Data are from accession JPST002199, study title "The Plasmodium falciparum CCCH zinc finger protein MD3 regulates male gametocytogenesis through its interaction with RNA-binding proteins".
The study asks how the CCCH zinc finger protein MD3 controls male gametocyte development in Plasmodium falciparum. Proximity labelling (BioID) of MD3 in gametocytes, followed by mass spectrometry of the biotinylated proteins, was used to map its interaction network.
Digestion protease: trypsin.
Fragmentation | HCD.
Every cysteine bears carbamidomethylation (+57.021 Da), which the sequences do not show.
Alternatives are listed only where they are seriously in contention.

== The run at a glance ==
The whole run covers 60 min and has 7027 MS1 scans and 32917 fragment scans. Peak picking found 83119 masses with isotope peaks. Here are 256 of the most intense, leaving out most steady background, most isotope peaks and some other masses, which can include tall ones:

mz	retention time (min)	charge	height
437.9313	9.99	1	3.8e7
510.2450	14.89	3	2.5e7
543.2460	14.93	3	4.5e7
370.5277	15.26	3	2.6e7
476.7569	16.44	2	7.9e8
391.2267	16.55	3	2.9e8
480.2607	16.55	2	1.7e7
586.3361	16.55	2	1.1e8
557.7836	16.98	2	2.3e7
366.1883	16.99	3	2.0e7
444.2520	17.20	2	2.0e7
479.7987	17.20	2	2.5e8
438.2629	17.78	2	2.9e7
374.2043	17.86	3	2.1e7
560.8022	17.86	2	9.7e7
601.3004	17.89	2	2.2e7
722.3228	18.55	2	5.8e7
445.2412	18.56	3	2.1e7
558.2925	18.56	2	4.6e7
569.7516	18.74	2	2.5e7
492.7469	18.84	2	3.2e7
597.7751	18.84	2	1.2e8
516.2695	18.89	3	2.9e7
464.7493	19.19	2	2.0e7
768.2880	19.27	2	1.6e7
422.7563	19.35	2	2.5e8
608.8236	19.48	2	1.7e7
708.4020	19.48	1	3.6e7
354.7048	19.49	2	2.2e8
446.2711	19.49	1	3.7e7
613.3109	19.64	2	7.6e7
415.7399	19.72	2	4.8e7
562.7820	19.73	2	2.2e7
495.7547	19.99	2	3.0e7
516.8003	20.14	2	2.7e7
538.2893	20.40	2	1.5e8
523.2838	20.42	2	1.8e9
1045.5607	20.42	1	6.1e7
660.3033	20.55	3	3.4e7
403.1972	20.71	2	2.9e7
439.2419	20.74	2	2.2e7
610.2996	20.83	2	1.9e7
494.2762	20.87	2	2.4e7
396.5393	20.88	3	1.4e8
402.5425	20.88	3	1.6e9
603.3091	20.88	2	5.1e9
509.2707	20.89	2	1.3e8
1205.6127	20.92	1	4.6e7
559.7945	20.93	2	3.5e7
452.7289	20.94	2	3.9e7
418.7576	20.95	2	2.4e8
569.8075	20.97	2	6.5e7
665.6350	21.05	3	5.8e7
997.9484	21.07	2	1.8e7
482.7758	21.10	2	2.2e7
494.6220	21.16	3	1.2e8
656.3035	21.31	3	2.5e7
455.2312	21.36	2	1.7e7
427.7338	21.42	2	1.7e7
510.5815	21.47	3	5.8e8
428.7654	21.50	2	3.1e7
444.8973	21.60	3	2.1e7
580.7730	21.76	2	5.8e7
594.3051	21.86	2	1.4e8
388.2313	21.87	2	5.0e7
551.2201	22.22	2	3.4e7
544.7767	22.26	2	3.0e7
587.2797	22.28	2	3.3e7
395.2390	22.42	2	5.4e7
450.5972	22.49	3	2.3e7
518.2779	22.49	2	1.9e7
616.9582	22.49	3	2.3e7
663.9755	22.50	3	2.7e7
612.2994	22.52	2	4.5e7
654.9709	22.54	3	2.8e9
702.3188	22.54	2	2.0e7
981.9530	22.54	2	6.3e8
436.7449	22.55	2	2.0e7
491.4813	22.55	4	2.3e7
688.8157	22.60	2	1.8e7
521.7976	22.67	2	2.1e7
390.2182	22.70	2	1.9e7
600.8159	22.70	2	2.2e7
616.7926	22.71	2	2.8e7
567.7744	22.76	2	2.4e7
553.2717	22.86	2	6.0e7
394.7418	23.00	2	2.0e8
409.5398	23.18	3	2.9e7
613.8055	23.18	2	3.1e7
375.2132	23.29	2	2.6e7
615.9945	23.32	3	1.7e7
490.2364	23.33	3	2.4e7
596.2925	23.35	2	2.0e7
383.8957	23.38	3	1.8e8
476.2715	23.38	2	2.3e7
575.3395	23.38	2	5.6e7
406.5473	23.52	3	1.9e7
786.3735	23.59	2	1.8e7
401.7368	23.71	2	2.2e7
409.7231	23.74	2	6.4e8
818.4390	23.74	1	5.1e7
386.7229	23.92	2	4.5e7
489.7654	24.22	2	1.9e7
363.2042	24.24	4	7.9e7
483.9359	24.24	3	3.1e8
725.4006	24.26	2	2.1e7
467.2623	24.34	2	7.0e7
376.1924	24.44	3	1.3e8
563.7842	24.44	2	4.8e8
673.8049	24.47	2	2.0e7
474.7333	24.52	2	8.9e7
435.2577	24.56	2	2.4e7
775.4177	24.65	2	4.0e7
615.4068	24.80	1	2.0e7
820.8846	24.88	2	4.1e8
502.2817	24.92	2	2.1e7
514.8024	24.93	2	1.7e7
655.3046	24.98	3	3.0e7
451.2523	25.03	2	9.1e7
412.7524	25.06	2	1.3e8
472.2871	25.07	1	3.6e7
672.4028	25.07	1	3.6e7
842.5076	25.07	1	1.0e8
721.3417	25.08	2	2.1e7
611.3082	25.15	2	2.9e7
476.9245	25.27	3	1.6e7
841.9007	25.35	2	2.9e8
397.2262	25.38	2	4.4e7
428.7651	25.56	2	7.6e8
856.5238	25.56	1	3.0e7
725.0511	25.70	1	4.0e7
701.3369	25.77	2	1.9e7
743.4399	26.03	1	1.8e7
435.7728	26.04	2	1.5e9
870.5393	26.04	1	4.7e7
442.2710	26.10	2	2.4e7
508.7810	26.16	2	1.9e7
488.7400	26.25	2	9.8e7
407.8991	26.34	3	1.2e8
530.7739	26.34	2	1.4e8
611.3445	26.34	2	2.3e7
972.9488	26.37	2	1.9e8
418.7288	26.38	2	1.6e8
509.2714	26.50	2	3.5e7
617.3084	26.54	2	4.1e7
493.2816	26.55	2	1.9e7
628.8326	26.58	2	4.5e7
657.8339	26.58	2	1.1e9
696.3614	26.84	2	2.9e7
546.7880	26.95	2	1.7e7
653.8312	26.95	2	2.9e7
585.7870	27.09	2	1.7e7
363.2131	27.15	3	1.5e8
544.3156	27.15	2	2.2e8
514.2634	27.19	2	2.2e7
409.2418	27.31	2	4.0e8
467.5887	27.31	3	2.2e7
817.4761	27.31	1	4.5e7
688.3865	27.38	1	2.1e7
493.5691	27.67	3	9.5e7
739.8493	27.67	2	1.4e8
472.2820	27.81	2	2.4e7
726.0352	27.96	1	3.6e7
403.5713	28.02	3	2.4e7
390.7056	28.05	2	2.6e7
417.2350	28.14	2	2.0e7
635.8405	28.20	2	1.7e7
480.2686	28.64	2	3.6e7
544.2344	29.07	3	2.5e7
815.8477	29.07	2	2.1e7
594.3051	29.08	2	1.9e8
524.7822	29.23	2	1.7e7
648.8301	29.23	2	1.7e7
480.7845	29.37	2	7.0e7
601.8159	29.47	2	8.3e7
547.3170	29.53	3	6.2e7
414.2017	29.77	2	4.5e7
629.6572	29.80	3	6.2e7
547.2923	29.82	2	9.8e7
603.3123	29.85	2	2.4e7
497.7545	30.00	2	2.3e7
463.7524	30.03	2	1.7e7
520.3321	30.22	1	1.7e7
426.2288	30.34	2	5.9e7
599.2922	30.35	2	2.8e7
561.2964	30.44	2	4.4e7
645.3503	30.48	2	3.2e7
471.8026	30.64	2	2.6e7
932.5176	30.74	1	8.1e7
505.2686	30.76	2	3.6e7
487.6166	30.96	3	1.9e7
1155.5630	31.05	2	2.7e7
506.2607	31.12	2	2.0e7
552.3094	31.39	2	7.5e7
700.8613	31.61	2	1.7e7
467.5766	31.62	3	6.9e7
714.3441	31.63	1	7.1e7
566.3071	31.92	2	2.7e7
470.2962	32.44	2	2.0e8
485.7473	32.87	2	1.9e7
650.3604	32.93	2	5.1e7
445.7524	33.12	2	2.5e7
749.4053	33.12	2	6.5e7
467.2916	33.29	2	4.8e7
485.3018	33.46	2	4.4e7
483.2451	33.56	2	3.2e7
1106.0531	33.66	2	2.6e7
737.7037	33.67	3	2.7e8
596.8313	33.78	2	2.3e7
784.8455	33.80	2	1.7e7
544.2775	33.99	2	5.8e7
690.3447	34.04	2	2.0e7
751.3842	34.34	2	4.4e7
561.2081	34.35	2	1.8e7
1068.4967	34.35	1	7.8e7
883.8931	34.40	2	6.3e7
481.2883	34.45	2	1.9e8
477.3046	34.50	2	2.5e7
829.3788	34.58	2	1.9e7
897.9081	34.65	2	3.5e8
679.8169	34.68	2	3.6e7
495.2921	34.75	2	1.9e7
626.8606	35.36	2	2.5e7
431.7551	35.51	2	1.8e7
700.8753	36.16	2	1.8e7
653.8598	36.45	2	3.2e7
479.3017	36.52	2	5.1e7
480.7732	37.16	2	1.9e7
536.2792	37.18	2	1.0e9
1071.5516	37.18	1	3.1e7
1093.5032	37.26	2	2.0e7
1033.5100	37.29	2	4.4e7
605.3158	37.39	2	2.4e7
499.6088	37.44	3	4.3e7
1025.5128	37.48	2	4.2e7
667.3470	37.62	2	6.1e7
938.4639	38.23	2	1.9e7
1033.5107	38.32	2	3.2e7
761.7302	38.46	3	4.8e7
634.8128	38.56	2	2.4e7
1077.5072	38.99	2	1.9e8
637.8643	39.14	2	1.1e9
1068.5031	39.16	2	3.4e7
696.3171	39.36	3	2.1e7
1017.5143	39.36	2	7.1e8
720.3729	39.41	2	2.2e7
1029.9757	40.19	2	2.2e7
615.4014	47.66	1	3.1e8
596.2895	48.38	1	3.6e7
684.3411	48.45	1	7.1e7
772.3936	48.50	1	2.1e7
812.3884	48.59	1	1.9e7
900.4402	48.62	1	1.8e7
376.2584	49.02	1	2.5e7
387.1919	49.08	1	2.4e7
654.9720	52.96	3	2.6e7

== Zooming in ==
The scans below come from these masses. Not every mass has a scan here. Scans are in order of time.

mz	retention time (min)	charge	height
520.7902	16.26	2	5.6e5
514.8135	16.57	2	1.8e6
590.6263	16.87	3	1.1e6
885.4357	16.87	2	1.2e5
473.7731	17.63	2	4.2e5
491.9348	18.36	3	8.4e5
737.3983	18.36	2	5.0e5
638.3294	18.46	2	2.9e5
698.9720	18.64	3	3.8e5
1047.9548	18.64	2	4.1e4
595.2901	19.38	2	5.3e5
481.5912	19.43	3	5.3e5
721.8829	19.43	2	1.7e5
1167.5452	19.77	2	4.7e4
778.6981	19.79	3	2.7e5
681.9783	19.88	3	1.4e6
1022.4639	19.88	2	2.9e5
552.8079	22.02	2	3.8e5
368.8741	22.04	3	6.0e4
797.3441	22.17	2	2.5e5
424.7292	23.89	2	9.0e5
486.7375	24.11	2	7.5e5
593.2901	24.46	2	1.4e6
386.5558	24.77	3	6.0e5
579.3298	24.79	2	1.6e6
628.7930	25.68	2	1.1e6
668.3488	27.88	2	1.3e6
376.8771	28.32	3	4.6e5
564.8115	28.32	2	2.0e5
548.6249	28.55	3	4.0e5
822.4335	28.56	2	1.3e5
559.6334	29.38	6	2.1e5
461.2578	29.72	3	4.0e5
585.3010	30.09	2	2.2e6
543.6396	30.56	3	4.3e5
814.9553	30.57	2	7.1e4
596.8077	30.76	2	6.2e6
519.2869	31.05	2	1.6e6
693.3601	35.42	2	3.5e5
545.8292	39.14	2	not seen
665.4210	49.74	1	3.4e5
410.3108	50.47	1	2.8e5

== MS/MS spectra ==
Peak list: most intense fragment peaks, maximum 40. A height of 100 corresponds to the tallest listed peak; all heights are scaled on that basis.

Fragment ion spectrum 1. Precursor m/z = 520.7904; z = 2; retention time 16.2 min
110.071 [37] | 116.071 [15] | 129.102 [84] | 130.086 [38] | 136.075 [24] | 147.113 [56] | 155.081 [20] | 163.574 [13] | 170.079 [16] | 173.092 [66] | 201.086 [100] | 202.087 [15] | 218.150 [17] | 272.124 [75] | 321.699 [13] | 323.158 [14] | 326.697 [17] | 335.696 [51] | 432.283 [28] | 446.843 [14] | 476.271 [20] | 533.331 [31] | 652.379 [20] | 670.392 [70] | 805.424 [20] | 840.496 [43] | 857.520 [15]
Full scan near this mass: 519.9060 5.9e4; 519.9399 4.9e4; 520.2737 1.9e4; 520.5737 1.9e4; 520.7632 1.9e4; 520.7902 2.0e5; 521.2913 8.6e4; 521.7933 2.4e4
Assignment: AEAVHTLTAK, very high, 99%
Ions assigned: 110.071 = Imm-H, 129.102 = y1-H2O+, 130.086 = y1-NH3+, 147.113 = y1+, 173.092 = a2+, 201.086 = b2+, 202.087 = b2+ isotope, 218.150 = y2+, 272.124 = b3+, 326.697 = y6-H2O++, 335.696 = y6++, 432.283 = y4+, 476.271 = y9-H2O++, 533.331 = y5+, 652.379 = y6-H2O+, 670.392 = y6+, 805.424 = b8-H2O+, 840.496 = y8+

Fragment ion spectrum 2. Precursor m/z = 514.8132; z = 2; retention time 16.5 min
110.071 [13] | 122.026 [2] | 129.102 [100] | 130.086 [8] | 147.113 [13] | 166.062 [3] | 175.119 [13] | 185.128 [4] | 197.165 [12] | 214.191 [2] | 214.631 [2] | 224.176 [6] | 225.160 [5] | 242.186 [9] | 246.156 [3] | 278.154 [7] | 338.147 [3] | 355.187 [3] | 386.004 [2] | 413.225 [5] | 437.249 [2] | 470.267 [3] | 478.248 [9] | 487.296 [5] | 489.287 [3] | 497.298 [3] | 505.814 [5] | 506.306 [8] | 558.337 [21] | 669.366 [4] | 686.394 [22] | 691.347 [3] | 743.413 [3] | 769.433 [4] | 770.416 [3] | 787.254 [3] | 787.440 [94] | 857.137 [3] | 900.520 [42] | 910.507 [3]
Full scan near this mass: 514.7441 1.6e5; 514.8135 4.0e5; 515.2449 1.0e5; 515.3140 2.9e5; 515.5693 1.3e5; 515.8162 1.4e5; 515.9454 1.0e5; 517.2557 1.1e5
Assignment: KLTQAQLAR, very high, 99%
Ions assigned: 175.119 = y1+, 185.128 = LA internal, 214.191 = a2+, 224.176 = b2-H2O+, 225.160 = b2-NH3+, 242.186 = b2+, 246.156 = y2+, 470.267 = y4-NH3+, 487.296 = y4+, 558.337 = y5+, 669.366 = y6-NH3+, 686.394 = y6+, 769.433 = y7-H2O+, 770.416 = y7-NH3+, 787.440 = y7+, 900.520 = y8+

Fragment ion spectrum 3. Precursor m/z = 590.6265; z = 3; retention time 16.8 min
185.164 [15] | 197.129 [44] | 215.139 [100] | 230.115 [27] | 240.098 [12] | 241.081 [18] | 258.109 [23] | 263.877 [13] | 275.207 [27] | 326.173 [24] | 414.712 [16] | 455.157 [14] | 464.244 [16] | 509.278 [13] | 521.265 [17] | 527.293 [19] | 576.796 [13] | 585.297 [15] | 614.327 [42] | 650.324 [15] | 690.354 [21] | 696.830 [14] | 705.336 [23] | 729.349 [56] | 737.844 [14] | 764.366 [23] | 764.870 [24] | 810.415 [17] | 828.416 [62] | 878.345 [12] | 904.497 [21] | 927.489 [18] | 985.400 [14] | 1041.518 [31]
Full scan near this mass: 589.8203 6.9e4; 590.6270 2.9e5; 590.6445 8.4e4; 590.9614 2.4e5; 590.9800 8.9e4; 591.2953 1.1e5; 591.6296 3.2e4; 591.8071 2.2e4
Assignment: ELTQEQNVVDSHDKK, very high, 99%
Ions assigned: 215.139 = a2+, 230.115 = TQ internal, 240.098 = QE-H2O internal, 258.109 = QE internal, 275.207 = y2+, 326.173 = b3-H2O+, 414.712 = y7++, 464.244 = y8++, 509.278 = y4-H2O+, 521.265 = y9++, 527.293 = y4+, 576.796 = y10-NH3++, 585.297 = y10++, 614.327 = y5+, 705.336 = y12-NH3++, 729.349 = b6+, 764.366 = y13++, 764.870 = y13++ isotope, 810.415 = y7-H2O+, 828.416 = y7+, 927.489 = y8+, 1041.518 = b9+

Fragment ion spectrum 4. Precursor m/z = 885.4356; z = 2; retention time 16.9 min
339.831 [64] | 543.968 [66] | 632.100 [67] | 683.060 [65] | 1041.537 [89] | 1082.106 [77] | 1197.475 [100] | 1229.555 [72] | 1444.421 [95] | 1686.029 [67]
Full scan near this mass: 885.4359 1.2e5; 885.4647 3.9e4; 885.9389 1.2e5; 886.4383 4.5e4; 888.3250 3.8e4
Assignment: ELTQEQNVVDSHDKK, low, 60%; another sequence or form, low, 40%
Ions assigned: 1041.537 = b9+

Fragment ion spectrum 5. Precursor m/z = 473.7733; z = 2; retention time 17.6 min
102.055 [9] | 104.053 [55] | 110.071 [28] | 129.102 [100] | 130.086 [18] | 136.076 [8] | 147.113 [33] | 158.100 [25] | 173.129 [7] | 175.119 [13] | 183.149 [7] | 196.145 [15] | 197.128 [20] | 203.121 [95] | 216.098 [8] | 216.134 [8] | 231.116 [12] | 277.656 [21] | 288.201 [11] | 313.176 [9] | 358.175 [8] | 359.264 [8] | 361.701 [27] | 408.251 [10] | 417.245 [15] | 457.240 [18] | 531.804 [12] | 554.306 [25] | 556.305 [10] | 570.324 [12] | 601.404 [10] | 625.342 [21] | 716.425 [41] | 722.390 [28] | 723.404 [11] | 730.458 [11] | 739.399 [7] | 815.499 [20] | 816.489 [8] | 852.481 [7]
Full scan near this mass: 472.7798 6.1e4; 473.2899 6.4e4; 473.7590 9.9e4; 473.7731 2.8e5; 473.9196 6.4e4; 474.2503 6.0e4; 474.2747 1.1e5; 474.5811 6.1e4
Assignment: MVDNKVLK, very high, 99%
Ions assigned: 104.053 = Imm-M, 129.102 = y1-H2O+, 130.086 = y1-NH3+, 147.113 = y1+, 203.121 = a2+, 231.116 = b2+, 358.175 = DNK internal, 359.264 = y3+, 408.251 = y7++, 457.240 = VDNK internal, 601.404 = y5+, 716.425 = y6+, 815.499 = y7+

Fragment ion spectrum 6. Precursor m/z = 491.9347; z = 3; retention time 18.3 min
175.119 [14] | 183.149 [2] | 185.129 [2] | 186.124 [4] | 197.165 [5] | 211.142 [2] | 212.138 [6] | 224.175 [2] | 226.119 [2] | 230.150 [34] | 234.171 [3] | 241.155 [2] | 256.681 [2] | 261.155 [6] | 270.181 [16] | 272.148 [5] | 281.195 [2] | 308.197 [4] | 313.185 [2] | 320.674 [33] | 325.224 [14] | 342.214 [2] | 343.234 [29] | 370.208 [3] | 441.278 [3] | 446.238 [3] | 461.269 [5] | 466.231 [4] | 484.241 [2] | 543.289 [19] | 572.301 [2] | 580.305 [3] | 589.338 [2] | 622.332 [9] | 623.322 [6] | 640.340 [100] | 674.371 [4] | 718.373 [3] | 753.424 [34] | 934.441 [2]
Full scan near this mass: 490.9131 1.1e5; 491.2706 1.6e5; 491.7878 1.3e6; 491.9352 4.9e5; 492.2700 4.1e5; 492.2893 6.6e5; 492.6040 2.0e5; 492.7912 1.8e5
Assignment: VKNVVSEEQSINK, high, 90%
Ions assigned: 211.142 = b2-NH3+, 212.138 = b4-H2O++, 261.155 = y2+, 342.214 = b3+, 370.208 = b7-NH3++, 441.278 = b4+, 461.269 = y4+, 572.301 = y5-NH3+, 589.338 = y5+, 718.373 = y6+, 934.441 = y8+
Probably mixed in: TKLPPGVDR (2+, m/z 491.79): 175.119 = y1+, 230.150 = b2+, 343.234 = b3+, 446.238 = y4+, 543.289 = y5+, 640.340 = y6+, 753.424 = y7+

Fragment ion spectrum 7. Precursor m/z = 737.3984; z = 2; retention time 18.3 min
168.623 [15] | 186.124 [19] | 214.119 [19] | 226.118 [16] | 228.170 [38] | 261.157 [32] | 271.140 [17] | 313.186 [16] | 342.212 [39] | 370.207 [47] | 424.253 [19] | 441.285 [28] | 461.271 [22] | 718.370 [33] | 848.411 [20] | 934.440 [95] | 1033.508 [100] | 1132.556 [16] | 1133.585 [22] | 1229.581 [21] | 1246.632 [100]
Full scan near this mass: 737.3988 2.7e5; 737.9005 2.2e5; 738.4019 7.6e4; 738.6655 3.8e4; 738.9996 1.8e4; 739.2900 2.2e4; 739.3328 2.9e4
The same neutral mass as scan 6, in a different charge state and at about the same time. The peaks in common include scan 6's b3+, b4+, y2+, y4+, y6+ and y8+.
Assignment: VKNVVSEEQSINK, very high, 99%
Ions assigned: 186.124 = NV-CO internal, 214.119 = NV internal, 228.170 = b2+, 261.157 = y2+, 313.186 = NVV internal, 342.212 = b3+, 370.207 = b7-NH3++, 424.253 = b4-NH3+, 441.285 = b4+, 461.271 = y4+, 718.370 = y6+, 934.440 = y8+, 1033.508 = y9+, 1229.581 = y11-NH3+, 1246.632 = y11+

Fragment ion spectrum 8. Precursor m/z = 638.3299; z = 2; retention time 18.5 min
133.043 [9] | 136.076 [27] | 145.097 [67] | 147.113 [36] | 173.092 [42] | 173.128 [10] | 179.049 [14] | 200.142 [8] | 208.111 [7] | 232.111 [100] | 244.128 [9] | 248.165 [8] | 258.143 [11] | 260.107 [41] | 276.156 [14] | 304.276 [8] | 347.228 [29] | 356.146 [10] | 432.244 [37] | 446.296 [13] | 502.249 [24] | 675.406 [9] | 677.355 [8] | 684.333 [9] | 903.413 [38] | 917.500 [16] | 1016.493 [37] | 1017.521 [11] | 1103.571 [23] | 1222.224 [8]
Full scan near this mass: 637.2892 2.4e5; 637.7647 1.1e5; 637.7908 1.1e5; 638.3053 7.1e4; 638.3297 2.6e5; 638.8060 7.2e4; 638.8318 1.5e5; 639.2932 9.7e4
Assignment: TAADNQTQVSIK, very high, 99%
Ions assigned: 145.097 = a2+, 147.113 = y1+, 173.092 = b2+, 244.128 = b3+, 347.228 = y3+, 446.296 = y4+, 675.406 = y6+, 917.500 = y8+, 1103.571 = y10+

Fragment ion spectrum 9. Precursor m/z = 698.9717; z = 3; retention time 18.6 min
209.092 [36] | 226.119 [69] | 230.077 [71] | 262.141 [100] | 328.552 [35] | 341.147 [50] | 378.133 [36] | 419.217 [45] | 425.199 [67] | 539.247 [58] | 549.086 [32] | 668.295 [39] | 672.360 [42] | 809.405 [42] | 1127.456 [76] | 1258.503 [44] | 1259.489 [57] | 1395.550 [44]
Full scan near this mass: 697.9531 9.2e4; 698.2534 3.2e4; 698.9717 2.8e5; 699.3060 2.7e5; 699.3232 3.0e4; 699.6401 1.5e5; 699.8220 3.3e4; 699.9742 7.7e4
Assignment: KNDVGSVHMDENTENYDK, high, 90%
Ions assigned: 226.119 = b2-NH3+, 230.077 = ND internal, 262.141 = y2+, 341.147 = b3-NH3+, 419.217 = b8++, 425.199 = y3+, 539.247 = y4+, 668.295 = y5+, 1127.456 = y9+, 1258.503 = y10+, 1395.550 = y11+

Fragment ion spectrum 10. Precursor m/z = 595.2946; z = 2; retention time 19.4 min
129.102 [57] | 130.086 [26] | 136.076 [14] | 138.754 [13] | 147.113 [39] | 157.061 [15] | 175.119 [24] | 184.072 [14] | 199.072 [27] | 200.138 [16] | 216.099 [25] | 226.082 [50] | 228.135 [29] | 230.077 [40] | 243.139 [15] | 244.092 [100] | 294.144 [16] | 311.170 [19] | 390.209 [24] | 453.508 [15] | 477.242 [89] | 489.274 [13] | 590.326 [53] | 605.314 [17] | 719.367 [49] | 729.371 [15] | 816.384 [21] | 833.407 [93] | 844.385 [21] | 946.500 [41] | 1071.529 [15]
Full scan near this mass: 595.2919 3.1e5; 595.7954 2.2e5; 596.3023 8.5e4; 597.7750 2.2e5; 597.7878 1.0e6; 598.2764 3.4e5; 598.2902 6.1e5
Assignment: ENINEISTNR, very high, 99%
Ions assigned: 175.119 = y1+, 200.138 = NI-CO internal, 216.099 = a2+, 226.082 = b2-H2O+, 228.135 = NI internal, 244.092 = b2+, 390.209 = y3+, 477.242 = y4+, 590.326 = y5+, 719.367 = y6+, 816.384 = y7-NH3+, 833.407 = y7+, 946.500 = y8+

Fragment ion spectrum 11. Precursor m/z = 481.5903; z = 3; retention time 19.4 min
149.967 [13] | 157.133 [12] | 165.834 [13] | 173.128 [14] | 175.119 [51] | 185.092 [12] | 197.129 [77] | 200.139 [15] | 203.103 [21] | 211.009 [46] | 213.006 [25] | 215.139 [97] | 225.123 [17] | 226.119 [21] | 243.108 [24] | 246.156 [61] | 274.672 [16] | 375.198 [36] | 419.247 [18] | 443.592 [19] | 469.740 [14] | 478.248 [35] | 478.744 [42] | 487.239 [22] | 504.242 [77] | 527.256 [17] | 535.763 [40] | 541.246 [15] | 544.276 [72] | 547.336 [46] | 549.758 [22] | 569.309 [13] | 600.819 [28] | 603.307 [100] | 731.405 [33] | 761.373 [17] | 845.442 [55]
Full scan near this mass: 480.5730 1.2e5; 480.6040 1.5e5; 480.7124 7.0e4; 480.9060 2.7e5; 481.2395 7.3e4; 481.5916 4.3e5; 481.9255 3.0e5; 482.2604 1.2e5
Assignment: ELINQNKVEEAR, very high, 99%
Ions assigned: 175.119 = y1+, 215.139 = a2+, 225.123 = b2-H2O+, 243.108 = NQ internal, 246.156 = y2+, 375.198 = y3+, 478.248 = y8-H2O++, 478.744 = y8-NH3++, 504.242 = y4+, 535.763 = y9-NH3++, 544.276 = y9++, 600.819 = y10++, 603.307 = y5+, 731.405 = y6+, 845.442 = y7+

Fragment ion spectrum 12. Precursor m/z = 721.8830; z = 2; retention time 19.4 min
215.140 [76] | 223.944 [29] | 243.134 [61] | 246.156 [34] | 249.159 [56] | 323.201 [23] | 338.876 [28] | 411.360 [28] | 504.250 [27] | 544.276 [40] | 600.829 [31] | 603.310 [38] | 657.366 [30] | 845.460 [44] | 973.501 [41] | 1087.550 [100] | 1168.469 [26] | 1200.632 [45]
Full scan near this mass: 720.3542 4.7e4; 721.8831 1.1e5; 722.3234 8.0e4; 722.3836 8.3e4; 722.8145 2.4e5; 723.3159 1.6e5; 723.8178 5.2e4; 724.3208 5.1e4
The same neutral mass as scan 11, in a different charge state and at about the same time. The peaks in common include that scan's y2+, y4+, y5+, y7+, y9++ and y10++.
Assignment: ELINQNKVEEAR, very high, 99%
Ions assigned: 215.140 = a2+, 243.134 = b2+, 246.156 = y2+, 504.250 = y4+, 544.276 = y9++, 600.829 = y10++, 603.310 = y5+, 657.366 = y11++, 845.460 = y7+, 973.501 = y8+, 1087.550 = y9+, 1200.632 = y10+

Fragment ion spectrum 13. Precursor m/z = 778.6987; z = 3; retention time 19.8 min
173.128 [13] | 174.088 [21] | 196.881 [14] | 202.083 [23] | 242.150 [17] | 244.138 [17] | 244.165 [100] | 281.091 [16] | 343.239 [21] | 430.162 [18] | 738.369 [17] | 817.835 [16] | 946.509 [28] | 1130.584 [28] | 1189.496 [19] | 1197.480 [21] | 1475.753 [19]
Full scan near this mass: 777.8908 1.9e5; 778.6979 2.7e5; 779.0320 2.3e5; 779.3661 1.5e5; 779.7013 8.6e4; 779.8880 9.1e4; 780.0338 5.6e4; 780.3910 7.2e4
Assignment: NSNNNDTVGNSSSTEDINKVPK, high, 90%
Ions assigned: 174.088 = a2+, 202.083 = b2+, 244.165 = y2+, 343.239 = y3+, 430.162 = b4+, 738.369 = y14++, 1130.584 = y10+, 1475.753 = y14+

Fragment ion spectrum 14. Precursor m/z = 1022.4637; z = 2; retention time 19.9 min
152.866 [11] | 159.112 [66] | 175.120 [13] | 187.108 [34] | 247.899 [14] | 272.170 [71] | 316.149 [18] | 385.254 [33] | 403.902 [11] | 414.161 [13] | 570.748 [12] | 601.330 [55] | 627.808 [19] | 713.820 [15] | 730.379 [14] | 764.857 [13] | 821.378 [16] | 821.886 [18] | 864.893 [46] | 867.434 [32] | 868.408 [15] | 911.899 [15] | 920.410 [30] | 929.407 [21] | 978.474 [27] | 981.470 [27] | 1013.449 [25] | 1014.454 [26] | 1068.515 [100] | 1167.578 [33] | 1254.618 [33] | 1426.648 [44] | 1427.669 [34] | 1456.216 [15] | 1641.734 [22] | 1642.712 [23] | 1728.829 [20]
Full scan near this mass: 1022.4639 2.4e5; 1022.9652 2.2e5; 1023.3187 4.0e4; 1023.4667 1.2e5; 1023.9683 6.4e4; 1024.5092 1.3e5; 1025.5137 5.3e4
Assignment: SVESGGTGDSVSNHESELPR, very high, 99%
Ions assigned: 159.112 = a2+, 175.120 = y1+, 187.108 = b2+, 272.170 = y2+, 316.149 = b3+, 385.254 = y3+, 601.330 = y5+, 627.808 = y11++, 713.820 = y13++, 730.379 = y6+, 821.378 = y16++, 821.886 = y16++ isotope, 864.893 = y17++, 867.434 = y7+, 920.410 = y18-H2O++, 929.407 = y18++, 981.470 = y8+, 1013.449 = parent-H2O++, 1068.515 = y9+, 1167.578 = y10+, 1254.618 = y11+, 1426.648 = y13+, 1641.734 = y16+

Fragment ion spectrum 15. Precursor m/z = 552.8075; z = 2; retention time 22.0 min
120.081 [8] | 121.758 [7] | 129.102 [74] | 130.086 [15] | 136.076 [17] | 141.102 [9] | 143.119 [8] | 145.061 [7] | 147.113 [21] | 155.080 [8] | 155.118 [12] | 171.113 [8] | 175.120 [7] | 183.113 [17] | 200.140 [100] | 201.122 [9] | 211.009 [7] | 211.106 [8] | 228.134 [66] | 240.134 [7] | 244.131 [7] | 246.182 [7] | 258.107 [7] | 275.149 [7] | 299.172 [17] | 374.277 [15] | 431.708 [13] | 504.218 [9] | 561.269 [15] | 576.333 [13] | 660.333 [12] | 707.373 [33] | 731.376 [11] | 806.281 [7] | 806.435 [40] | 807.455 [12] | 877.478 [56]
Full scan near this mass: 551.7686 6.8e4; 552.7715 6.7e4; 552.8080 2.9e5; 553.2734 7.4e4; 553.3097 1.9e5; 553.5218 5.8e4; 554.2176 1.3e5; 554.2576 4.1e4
Assignment: NLAVMSDKVK, very high, 99%
Ions assigned: 129.102 = y1-H2O+, 130.086 = y1-NH3+, 143.119 = AV-CO internal, 147.113 = y1+, 171.113 = AV internal, 200.140 = a2+, 211.106 = b2-NH3+, 228.134 = b2+, 246.182 = y2+, 299.172 = b3+, 374.277 = y3+, 576.333 = y5+, 707.373 = y6+, 806.435 = y7+, 877.478 = y8+

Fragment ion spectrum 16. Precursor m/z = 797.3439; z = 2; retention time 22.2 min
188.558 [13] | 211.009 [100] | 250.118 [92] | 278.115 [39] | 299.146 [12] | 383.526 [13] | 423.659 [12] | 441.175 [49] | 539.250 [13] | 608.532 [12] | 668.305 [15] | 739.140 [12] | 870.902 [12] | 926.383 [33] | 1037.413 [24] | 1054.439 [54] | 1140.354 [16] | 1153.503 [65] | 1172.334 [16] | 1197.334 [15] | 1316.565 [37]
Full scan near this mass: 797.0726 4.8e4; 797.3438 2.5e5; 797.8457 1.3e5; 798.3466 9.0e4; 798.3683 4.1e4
Assignment: NYYVQEEENYSR, very high, 99%
Ions assigned: 250.118 = a2+, 278.115 = b2+, 441.175 = b3+, 539.250 = y4+, 668.305 = b5+, 926.383 = b7+, 1037.413 = b8-H2O+, 1054.439 = y8+, 1153.503 = y9+, 1316.565 = y10+

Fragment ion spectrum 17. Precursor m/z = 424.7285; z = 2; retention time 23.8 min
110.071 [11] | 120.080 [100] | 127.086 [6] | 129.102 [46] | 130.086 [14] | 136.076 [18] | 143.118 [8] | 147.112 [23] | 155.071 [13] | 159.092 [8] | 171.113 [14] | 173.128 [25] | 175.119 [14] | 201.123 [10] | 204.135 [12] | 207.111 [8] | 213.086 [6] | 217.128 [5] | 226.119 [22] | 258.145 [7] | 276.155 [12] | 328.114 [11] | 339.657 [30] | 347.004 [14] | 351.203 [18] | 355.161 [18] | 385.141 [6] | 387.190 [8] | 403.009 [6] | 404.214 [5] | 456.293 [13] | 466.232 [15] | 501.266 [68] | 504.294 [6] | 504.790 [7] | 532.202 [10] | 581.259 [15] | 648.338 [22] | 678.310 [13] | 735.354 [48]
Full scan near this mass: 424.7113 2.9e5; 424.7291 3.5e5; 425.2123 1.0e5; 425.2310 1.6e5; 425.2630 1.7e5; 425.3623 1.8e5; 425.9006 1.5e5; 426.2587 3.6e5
Assignment: LSFPQEK, very high, 99%
Ions assigned: 120.080 = Imm-F, 129.102 = y1-H2O+, 130.086 = y1-NH3+, 147.112 = y1+, 173.128 = a2+, 201.123 = b2+, 226.119 = PQ internal, 258.145 = y2-H2O+, 276.155 = y2+, 355.161 = PQE internal, 387.190 = y3-NH3+, 404.214 = y3+, 501.266 = y4+, 648.338 = y5+

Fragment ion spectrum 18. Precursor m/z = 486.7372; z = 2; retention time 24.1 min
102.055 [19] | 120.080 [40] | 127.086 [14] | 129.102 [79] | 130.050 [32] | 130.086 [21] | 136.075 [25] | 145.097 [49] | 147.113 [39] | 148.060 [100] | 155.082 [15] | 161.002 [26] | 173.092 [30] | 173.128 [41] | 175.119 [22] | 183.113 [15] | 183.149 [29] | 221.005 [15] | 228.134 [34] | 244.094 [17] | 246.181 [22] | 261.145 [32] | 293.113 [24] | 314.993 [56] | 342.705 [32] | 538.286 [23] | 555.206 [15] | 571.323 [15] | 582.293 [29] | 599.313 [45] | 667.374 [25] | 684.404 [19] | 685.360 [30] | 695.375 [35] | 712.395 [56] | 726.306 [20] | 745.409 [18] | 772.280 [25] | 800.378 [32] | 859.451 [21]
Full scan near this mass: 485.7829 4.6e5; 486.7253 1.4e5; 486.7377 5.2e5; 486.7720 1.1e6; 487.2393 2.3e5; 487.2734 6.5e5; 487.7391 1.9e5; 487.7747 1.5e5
Assignment: ATDFYEVK, very high, 99%
Ions assigned: 102.055 = Imm-E, 120.080 = Imm-F, 129.102 = y1-H2O+, 130.086 = y1-NH3+, 136.075 = Imm-Y, 145.097 = a2+, 147.113 = y1+, 155.082 = b2-H2O+, 173.092 = b2+, 246.181 = y2+, 538.286 = y4+, 555.206 = DFYE internal, 685.360 = y5+, 800.378 = y6+

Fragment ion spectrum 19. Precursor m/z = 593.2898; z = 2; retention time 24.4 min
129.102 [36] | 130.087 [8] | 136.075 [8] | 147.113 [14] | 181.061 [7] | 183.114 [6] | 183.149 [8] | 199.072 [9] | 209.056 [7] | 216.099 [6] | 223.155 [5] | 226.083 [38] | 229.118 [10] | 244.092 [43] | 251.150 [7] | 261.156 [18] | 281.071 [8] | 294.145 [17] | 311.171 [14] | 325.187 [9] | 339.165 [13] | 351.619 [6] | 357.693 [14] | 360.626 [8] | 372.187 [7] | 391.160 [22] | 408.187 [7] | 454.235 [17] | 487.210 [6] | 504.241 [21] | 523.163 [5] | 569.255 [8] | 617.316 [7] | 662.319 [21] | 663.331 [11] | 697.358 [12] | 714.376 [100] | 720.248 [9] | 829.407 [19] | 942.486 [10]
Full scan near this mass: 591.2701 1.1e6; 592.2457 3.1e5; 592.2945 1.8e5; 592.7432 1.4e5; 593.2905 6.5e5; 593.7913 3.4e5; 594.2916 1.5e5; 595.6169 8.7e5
Assignment: ENLDPLNENK, very high, 99%
Ions assigned: 129.102 = y1-H2O+, 130.087 = y1-NH3+, 147.113 = y1+, 216.099 = a2+, 226.083 = b2-H2O+, 229.118 = LD internal, 244.092 = b2+, 261.156 = y2+, 325.187 = PLN internal, 339.165 = b3-H2O+, 357.693 = y6++, 372.187 = y3-H2O+, 487.210 = y4-NH3+, 504.241 = y4+, 569.255 = b5+, 697.358 = y6-NH3+, 714.376 = y6+, 829.407 = y7+, 942.486 = y8+

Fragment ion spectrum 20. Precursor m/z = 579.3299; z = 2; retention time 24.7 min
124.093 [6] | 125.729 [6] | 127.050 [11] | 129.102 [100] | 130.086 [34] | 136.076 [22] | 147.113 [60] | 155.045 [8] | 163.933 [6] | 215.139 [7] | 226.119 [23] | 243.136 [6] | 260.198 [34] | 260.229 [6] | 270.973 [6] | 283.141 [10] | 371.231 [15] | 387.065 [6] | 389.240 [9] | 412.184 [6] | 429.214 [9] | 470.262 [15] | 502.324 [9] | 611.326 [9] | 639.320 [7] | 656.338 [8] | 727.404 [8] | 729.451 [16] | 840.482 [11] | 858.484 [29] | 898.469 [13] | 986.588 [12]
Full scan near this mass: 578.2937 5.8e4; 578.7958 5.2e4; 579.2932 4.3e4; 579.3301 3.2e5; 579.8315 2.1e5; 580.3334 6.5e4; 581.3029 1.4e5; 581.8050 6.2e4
Assignment: GNKENILEIK, very high, 99%
Ions assigned: 129.102 = y1-H2O+, 130.086 = y1-NH3+, 147.113 = y1+, 155.045 = b2-NH3+, 215.139 = LE-CO internal, 243.136 = LE internal, 260.198 = y2+, 283.141 = b3-NH3+, 371.231 = y3-H2O+, 389.240 = y3+, 412.184 = b4-NH3+, 429.214 = b4+, 470.262 = ENIL internal, 502.324 = y4+, 656.338 = b6+, 729.451 = y6+, 840.482 = y7-H2O+, 858.484 = y7+, 898.469 = b8+, 986.588 = y8+

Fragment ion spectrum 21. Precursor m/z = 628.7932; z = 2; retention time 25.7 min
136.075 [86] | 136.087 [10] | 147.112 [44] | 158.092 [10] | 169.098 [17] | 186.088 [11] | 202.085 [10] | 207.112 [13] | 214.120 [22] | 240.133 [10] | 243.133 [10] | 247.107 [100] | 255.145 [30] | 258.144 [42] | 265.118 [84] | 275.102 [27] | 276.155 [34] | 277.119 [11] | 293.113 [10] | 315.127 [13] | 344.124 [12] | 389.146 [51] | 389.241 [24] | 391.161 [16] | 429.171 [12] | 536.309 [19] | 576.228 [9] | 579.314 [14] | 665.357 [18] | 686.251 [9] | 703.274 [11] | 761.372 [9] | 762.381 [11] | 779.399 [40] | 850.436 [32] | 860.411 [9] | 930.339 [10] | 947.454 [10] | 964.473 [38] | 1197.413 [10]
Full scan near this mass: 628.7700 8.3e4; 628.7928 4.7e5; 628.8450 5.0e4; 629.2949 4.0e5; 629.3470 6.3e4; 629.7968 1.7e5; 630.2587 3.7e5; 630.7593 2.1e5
Assignment: EYNANEFIEK, very high, 99%
Ions assigned: 136.075 = Imm-Y, 147.112 = y1+, 158.092 = NA-CO internal, 186.088 = NA internal, 243.133 = IE internal, 258.144 = y2-H2O+, 265.118 = a2+, 275.102 = b2-H2O+, 276.155 = y2+, 277.119 = EF internal, 293.113 = b2+, 389.146 = b3-H2O+, 389.241 = y3+, 391.161 = NEF internal, 429.171 = NANE internal, 536.309 = y4+, 665.357 = y5+, 703.274 = b6-H2O+, 779.399 = y6+, 850.436 = y7+, 947.454 = y8-NH3+, 964.473 = y8+

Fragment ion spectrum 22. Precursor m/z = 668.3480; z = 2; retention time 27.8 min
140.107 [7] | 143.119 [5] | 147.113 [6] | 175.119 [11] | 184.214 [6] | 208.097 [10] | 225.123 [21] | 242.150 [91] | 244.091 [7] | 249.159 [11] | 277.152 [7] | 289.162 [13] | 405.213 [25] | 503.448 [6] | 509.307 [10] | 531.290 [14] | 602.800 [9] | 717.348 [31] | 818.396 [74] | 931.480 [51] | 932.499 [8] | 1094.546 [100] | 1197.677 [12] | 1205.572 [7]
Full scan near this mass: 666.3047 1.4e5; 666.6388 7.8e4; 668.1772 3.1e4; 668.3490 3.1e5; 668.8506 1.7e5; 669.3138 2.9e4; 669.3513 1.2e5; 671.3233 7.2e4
Assignment: LQYITGEIENR, very high, 99%
Ions assigned: 175.119 = y1+, 225.123 = b2-NH3+, 242.150 = b2+, 244.091 = EN internal, 249.159 = YI-CO internal, 277.152 = YI internal, 289.162 = y2+, 405.213 = b3+, 531.290 = y4+, 602.800 = y10-H2O++, 717.348 = y6+, 818.396 = y7+, 931.480 = y8+, 1094.546 = y9+, 1205.572 = y10-NH3+

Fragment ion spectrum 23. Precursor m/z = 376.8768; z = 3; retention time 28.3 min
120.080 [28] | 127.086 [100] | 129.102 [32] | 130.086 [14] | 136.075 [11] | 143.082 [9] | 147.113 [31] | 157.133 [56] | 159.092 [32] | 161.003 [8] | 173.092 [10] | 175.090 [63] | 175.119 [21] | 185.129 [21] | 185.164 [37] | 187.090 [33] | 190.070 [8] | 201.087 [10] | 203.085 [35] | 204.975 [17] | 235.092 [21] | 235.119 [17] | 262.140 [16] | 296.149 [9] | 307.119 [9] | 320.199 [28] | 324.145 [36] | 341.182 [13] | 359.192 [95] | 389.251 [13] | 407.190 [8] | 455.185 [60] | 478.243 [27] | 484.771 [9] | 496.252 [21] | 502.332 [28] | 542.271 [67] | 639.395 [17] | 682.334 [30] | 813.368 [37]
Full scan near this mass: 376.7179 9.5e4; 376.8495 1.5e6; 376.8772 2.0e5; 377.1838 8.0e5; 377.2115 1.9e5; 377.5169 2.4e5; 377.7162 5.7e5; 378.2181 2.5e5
Assignment: AAEAFHILTR, high, 90%
Ions assigned: 120.080 = Imm-F, 143.082 = b2+, 175.119 = y1+, 320.199 = y5++, 389.251 = y3+, 484.771 = y8-H2O++, 502.332 = y4+, 639.395 = y5+

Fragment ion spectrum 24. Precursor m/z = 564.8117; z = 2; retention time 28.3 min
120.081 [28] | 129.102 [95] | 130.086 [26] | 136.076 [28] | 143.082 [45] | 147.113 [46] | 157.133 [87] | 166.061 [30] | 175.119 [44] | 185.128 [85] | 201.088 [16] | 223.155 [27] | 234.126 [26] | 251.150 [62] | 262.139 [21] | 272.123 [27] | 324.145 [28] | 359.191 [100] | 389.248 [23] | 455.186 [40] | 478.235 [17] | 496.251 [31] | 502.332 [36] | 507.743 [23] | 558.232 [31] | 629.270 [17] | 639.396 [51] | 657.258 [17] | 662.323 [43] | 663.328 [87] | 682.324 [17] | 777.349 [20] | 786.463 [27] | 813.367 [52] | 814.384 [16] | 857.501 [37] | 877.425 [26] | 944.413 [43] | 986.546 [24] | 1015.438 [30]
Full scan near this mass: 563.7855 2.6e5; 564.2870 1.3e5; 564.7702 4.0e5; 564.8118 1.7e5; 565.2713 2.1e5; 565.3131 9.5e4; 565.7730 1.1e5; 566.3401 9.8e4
The same neutral mass as scan 23, in a different charge state and at about the same time. The peaks in common include that scan's b2+, y1+, y3+, y4+ and y5+.
Assignment: AAEAFHILTR, very high, 99%
Ions assigned: 120.081 = Imm-F, 143.082 = b2+, 175.119 = y1+, 272.123 = b3+, 389.248 = y3+, 502.332 = y4+, 639.396 = y5+, 786.463 = y6+, 857.501 = y7+, 986.546 = y8+
Probably mixed in: LAMMWHPDK (2+, m/z 564.77): 147.113 = y1+, 185.128 = b2+, 262.139 = y2+, 359.191 = y3+, 496.251 = y4+, 813.367 = y6+, 944.413 = y7+

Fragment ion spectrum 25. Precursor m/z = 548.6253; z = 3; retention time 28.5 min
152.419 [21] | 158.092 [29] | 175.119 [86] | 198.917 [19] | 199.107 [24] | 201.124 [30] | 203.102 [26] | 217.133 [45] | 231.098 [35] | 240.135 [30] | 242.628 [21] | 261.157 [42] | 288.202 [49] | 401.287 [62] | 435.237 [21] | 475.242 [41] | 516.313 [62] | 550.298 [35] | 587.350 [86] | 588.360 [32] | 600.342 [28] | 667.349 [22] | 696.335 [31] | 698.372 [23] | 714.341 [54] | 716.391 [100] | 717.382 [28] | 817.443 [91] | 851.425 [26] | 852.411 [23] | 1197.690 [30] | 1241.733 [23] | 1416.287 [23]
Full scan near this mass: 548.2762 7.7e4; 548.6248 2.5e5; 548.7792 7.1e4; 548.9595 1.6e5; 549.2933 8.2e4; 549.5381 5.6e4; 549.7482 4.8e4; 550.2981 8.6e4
Assignment: EKQNVDITEADIIR, very high, 99%
Ions assigned: 158.092 = y1-NH3+, 175.119 = y1+, 203.102 = TE-CO internal, 231.098 = TE internal, 240.135 = b2-H2O+, 288.202 = y2+, 401.287 = y3+, 516.313 = y4+, 587.350 = y5+, 696.335 = b6-H2O+, 714.341 = b6+, 716.391 = y6+, 817.443 = y7+

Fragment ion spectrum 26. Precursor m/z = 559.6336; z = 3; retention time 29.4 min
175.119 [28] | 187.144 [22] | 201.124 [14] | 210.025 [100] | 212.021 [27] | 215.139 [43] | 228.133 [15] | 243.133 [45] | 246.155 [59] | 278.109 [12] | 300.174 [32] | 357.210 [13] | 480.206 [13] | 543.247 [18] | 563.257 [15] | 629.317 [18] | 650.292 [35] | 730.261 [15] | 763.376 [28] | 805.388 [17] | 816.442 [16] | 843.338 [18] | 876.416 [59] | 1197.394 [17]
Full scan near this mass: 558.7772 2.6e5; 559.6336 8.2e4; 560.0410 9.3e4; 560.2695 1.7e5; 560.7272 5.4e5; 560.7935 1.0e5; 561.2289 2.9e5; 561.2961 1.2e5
Assignment: unassigned

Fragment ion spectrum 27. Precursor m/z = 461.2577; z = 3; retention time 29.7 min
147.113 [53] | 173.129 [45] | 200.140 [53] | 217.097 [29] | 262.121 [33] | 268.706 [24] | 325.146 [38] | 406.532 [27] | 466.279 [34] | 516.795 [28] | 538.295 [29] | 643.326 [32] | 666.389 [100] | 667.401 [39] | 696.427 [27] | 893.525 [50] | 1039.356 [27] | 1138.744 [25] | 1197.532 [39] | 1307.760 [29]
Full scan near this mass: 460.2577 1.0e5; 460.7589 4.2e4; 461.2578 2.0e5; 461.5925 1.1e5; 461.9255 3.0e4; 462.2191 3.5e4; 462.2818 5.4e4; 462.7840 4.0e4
Assignment: FNNLNISLYRK, very high, 99%
Ions assigned: 147.113 = y1+, 262.121 = b2+, 466.279 = y3+, 666.389 = y5+, 893.525 = y7+

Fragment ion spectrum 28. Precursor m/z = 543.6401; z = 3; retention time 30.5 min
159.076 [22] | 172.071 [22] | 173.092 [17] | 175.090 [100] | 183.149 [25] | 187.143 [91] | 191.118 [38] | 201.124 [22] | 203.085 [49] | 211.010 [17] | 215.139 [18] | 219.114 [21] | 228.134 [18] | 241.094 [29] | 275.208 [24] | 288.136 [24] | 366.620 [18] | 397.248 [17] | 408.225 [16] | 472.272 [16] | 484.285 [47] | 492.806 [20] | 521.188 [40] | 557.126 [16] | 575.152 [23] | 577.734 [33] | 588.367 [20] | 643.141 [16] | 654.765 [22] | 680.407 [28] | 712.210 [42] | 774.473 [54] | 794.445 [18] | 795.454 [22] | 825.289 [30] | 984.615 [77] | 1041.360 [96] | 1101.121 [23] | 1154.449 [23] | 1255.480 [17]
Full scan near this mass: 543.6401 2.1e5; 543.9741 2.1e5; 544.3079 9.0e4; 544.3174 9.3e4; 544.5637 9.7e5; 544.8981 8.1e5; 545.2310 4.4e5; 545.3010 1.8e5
Assignment: AMLNGSAPISVDVVKK, high, 90%
Ions assigned: 175.090 = a2+, 203.085 = b2+, 275.208 = y2+, 397.248 = PISV internal, 492.806 = y9++, 588.367 = y5+, 774.473 = y7+, 984.615 = y9+

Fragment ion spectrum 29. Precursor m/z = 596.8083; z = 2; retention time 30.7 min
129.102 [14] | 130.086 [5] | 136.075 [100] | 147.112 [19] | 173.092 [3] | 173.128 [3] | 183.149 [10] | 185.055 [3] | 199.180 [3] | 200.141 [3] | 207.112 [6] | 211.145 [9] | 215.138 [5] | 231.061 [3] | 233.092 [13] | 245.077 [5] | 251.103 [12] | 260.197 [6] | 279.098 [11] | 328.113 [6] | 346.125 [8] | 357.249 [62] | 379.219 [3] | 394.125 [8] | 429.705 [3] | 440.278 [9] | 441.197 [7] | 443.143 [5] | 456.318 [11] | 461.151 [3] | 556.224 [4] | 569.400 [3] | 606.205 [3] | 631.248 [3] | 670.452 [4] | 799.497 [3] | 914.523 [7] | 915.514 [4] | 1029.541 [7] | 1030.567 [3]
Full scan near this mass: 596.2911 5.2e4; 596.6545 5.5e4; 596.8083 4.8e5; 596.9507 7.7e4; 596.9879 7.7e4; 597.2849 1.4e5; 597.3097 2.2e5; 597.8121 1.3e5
Assignment: YDDETIVPLK, very high, 99%
Ions assigned: 129.102 = y1-H2O+, 130.086 = y1-NH3+, 136.075 = Imm-Y, 147.112 = y1+, 183.149 = PL-CO internal, 211.145 = PL internal, 215.138 = TI internal, 231.061 = DD internal, 245.077 = DE internal, 251.103 = a2+, 260.197 = y2+, 279.098 = b2+, 328.113 = DET-H2O internal, 346.125 = DET internal, 357.249 = y3+, 394.125 = b3+, 456.318 = y4+, 461.151 = DDET internal, 569.400 = y5+, 606.205 = b5-H2O+, 670.452 = y6+, 799.497 = y7+, 914.523 = y8+, 1029.541 = y9+

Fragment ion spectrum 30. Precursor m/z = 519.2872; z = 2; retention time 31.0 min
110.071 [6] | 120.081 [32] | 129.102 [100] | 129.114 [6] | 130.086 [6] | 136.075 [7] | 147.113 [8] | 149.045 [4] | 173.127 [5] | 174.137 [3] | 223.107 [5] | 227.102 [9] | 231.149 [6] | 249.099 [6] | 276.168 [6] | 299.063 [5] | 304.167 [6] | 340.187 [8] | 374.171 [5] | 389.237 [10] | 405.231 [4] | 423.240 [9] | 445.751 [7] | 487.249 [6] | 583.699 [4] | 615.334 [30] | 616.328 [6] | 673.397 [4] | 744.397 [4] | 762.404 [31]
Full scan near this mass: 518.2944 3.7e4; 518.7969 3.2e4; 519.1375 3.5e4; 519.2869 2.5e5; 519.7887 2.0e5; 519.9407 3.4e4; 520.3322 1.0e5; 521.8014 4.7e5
Assignment: FKFPELEK, very high, 99%
Ions assigned: 120.081 = Imm-F, 129.102 = y1-H2O+, 130.086 = y1-NH3+, 147.113 = y1+, 227.102 = PE internal, 276.168 = b2+, 340.187 = PEL internal, 374.171 = FPE internal, 389.237 = y3+, 405.231 = b3-H2O+, 423.240 = b3+, 445.751 = y7++, 615.334 = y5+, 744.397 = b6-H2O+, 762.404 = b6+

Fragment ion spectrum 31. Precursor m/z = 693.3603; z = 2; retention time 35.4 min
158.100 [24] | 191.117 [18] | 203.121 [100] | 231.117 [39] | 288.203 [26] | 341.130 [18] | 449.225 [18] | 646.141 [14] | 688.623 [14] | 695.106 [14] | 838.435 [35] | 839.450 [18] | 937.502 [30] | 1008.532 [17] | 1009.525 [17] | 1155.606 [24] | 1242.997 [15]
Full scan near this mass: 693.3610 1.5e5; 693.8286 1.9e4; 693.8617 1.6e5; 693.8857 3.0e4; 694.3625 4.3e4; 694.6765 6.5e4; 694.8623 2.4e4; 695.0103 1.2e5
Assignment: MVFAVSNVEVYK, high, 90%
Ions assigned: 203.121 = a2+, 231.117 = b2+, 449.225 = b4+, 838.435 = y7+, 937.502 = y8+, 1008.532 = y9+, 1155.606 = y10+

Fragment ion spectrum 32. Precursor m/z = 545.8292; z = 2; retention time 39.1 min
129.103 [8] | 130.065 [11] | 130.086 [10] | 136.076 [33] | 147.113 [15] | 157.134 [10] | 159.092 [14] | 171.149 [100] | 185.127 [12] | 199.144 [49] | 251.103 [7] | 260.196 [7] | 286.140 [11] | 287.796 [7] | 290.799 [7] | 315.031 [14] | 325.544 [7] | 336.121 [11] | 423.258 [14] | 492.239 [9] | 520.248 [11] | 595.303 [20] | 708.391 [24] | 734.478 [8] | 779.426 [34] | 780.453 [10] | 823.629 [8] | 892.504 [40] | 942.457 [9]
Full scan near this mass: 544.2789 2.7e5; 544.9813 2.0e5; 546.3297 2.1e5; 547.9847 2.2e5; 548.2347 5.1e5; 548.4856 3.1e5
Assignment: VVLALGDYLK, very high, 99%
Ions assigned: 129.103 = y1-H2O+, 130.086 = y1-NH3+, 136.076 = Imm-Y, 147.113 = y1+, 157.134 = LA-CO internal, 171.149 = a2+, 185.127 = LA internal, 199.144 = b2+, 260.196 = y2+, 286.140 = LGD internal, 423.258 = y3+, 595.303 = y5+, 708.391 = y6+, 779.426 = y7+, 892.504 = y8+

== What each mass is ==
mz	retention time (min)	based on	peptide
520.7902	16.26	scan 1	AEAVHTLTAK
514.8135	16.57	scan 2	KLTQAQLAR
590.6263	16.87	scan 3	ELTQEQNVVDSHDKK
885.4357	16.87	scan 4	ELTQEQNVVDSHDKK (uncertain)
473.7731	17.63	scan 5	MVDNKVLK
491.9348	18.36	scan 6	VKNVVSEEQSINK
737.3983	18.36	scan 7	VKNVVSEEQSINK
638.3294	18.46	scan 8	TAADNQTQVSIK
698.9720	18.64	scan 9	KNDVGSVHMDENTENYDK
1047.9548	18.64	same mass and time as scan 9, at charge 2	KNDVGSVHMDENTENYDK
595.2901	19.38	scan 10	ENINEISTNR
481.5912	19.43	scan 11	ELINQNKVEEAR
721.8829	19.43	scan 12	ELINQNKVEEAR
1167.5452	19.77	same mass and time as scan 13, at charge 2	NSNNNDTVGNSSSTEDINKVPK
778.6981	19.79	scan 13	NSNNNDTVGNSSSTEDINKVPK
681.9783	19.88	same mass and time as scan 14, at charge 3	SVESGGTGDSVSNHESELPR
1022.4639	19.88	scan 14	SVESGGTGDSVSNHESELPR
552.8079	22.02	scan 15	NLAVMSDKVK
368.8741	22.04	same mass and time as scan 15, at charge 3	NLAVMSDKVK
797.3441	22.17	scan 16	NYYVQEEENYSR
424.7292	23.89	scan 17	LSFPQEK
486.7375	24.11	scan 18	ATDFYEVK
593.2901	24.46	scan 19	ENLDPLNENK
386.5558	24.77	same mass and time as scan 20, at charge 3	GNKENILEIK
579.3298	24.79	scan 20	GNKENILEIK
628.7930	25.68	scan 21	EYNANEFIEK
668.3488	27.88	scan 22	LQYITGEIENR
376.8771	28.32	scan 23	AAEAFHILTR
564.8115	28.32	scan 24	AAEAFHILTR
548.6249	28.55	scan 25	EKQNVDITEADIIR
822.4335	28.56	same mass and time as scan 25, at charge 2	EKQNVDITEADIIR
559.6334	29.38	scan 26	unlabelled
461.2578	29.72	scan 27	FNNLNISLYRK
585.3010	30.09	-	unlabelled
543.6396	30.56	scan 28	AMLNGSAPISVDVVKK
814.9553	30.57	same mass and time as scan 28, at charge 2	AMLNGSAPISVDVVKK
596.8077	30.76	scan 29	YDDETIVPLK
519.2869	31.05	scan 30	FKFPELEK
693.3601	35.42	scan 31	MVFAVSNVEVYK
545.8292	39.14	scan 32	VVLALGDYLK
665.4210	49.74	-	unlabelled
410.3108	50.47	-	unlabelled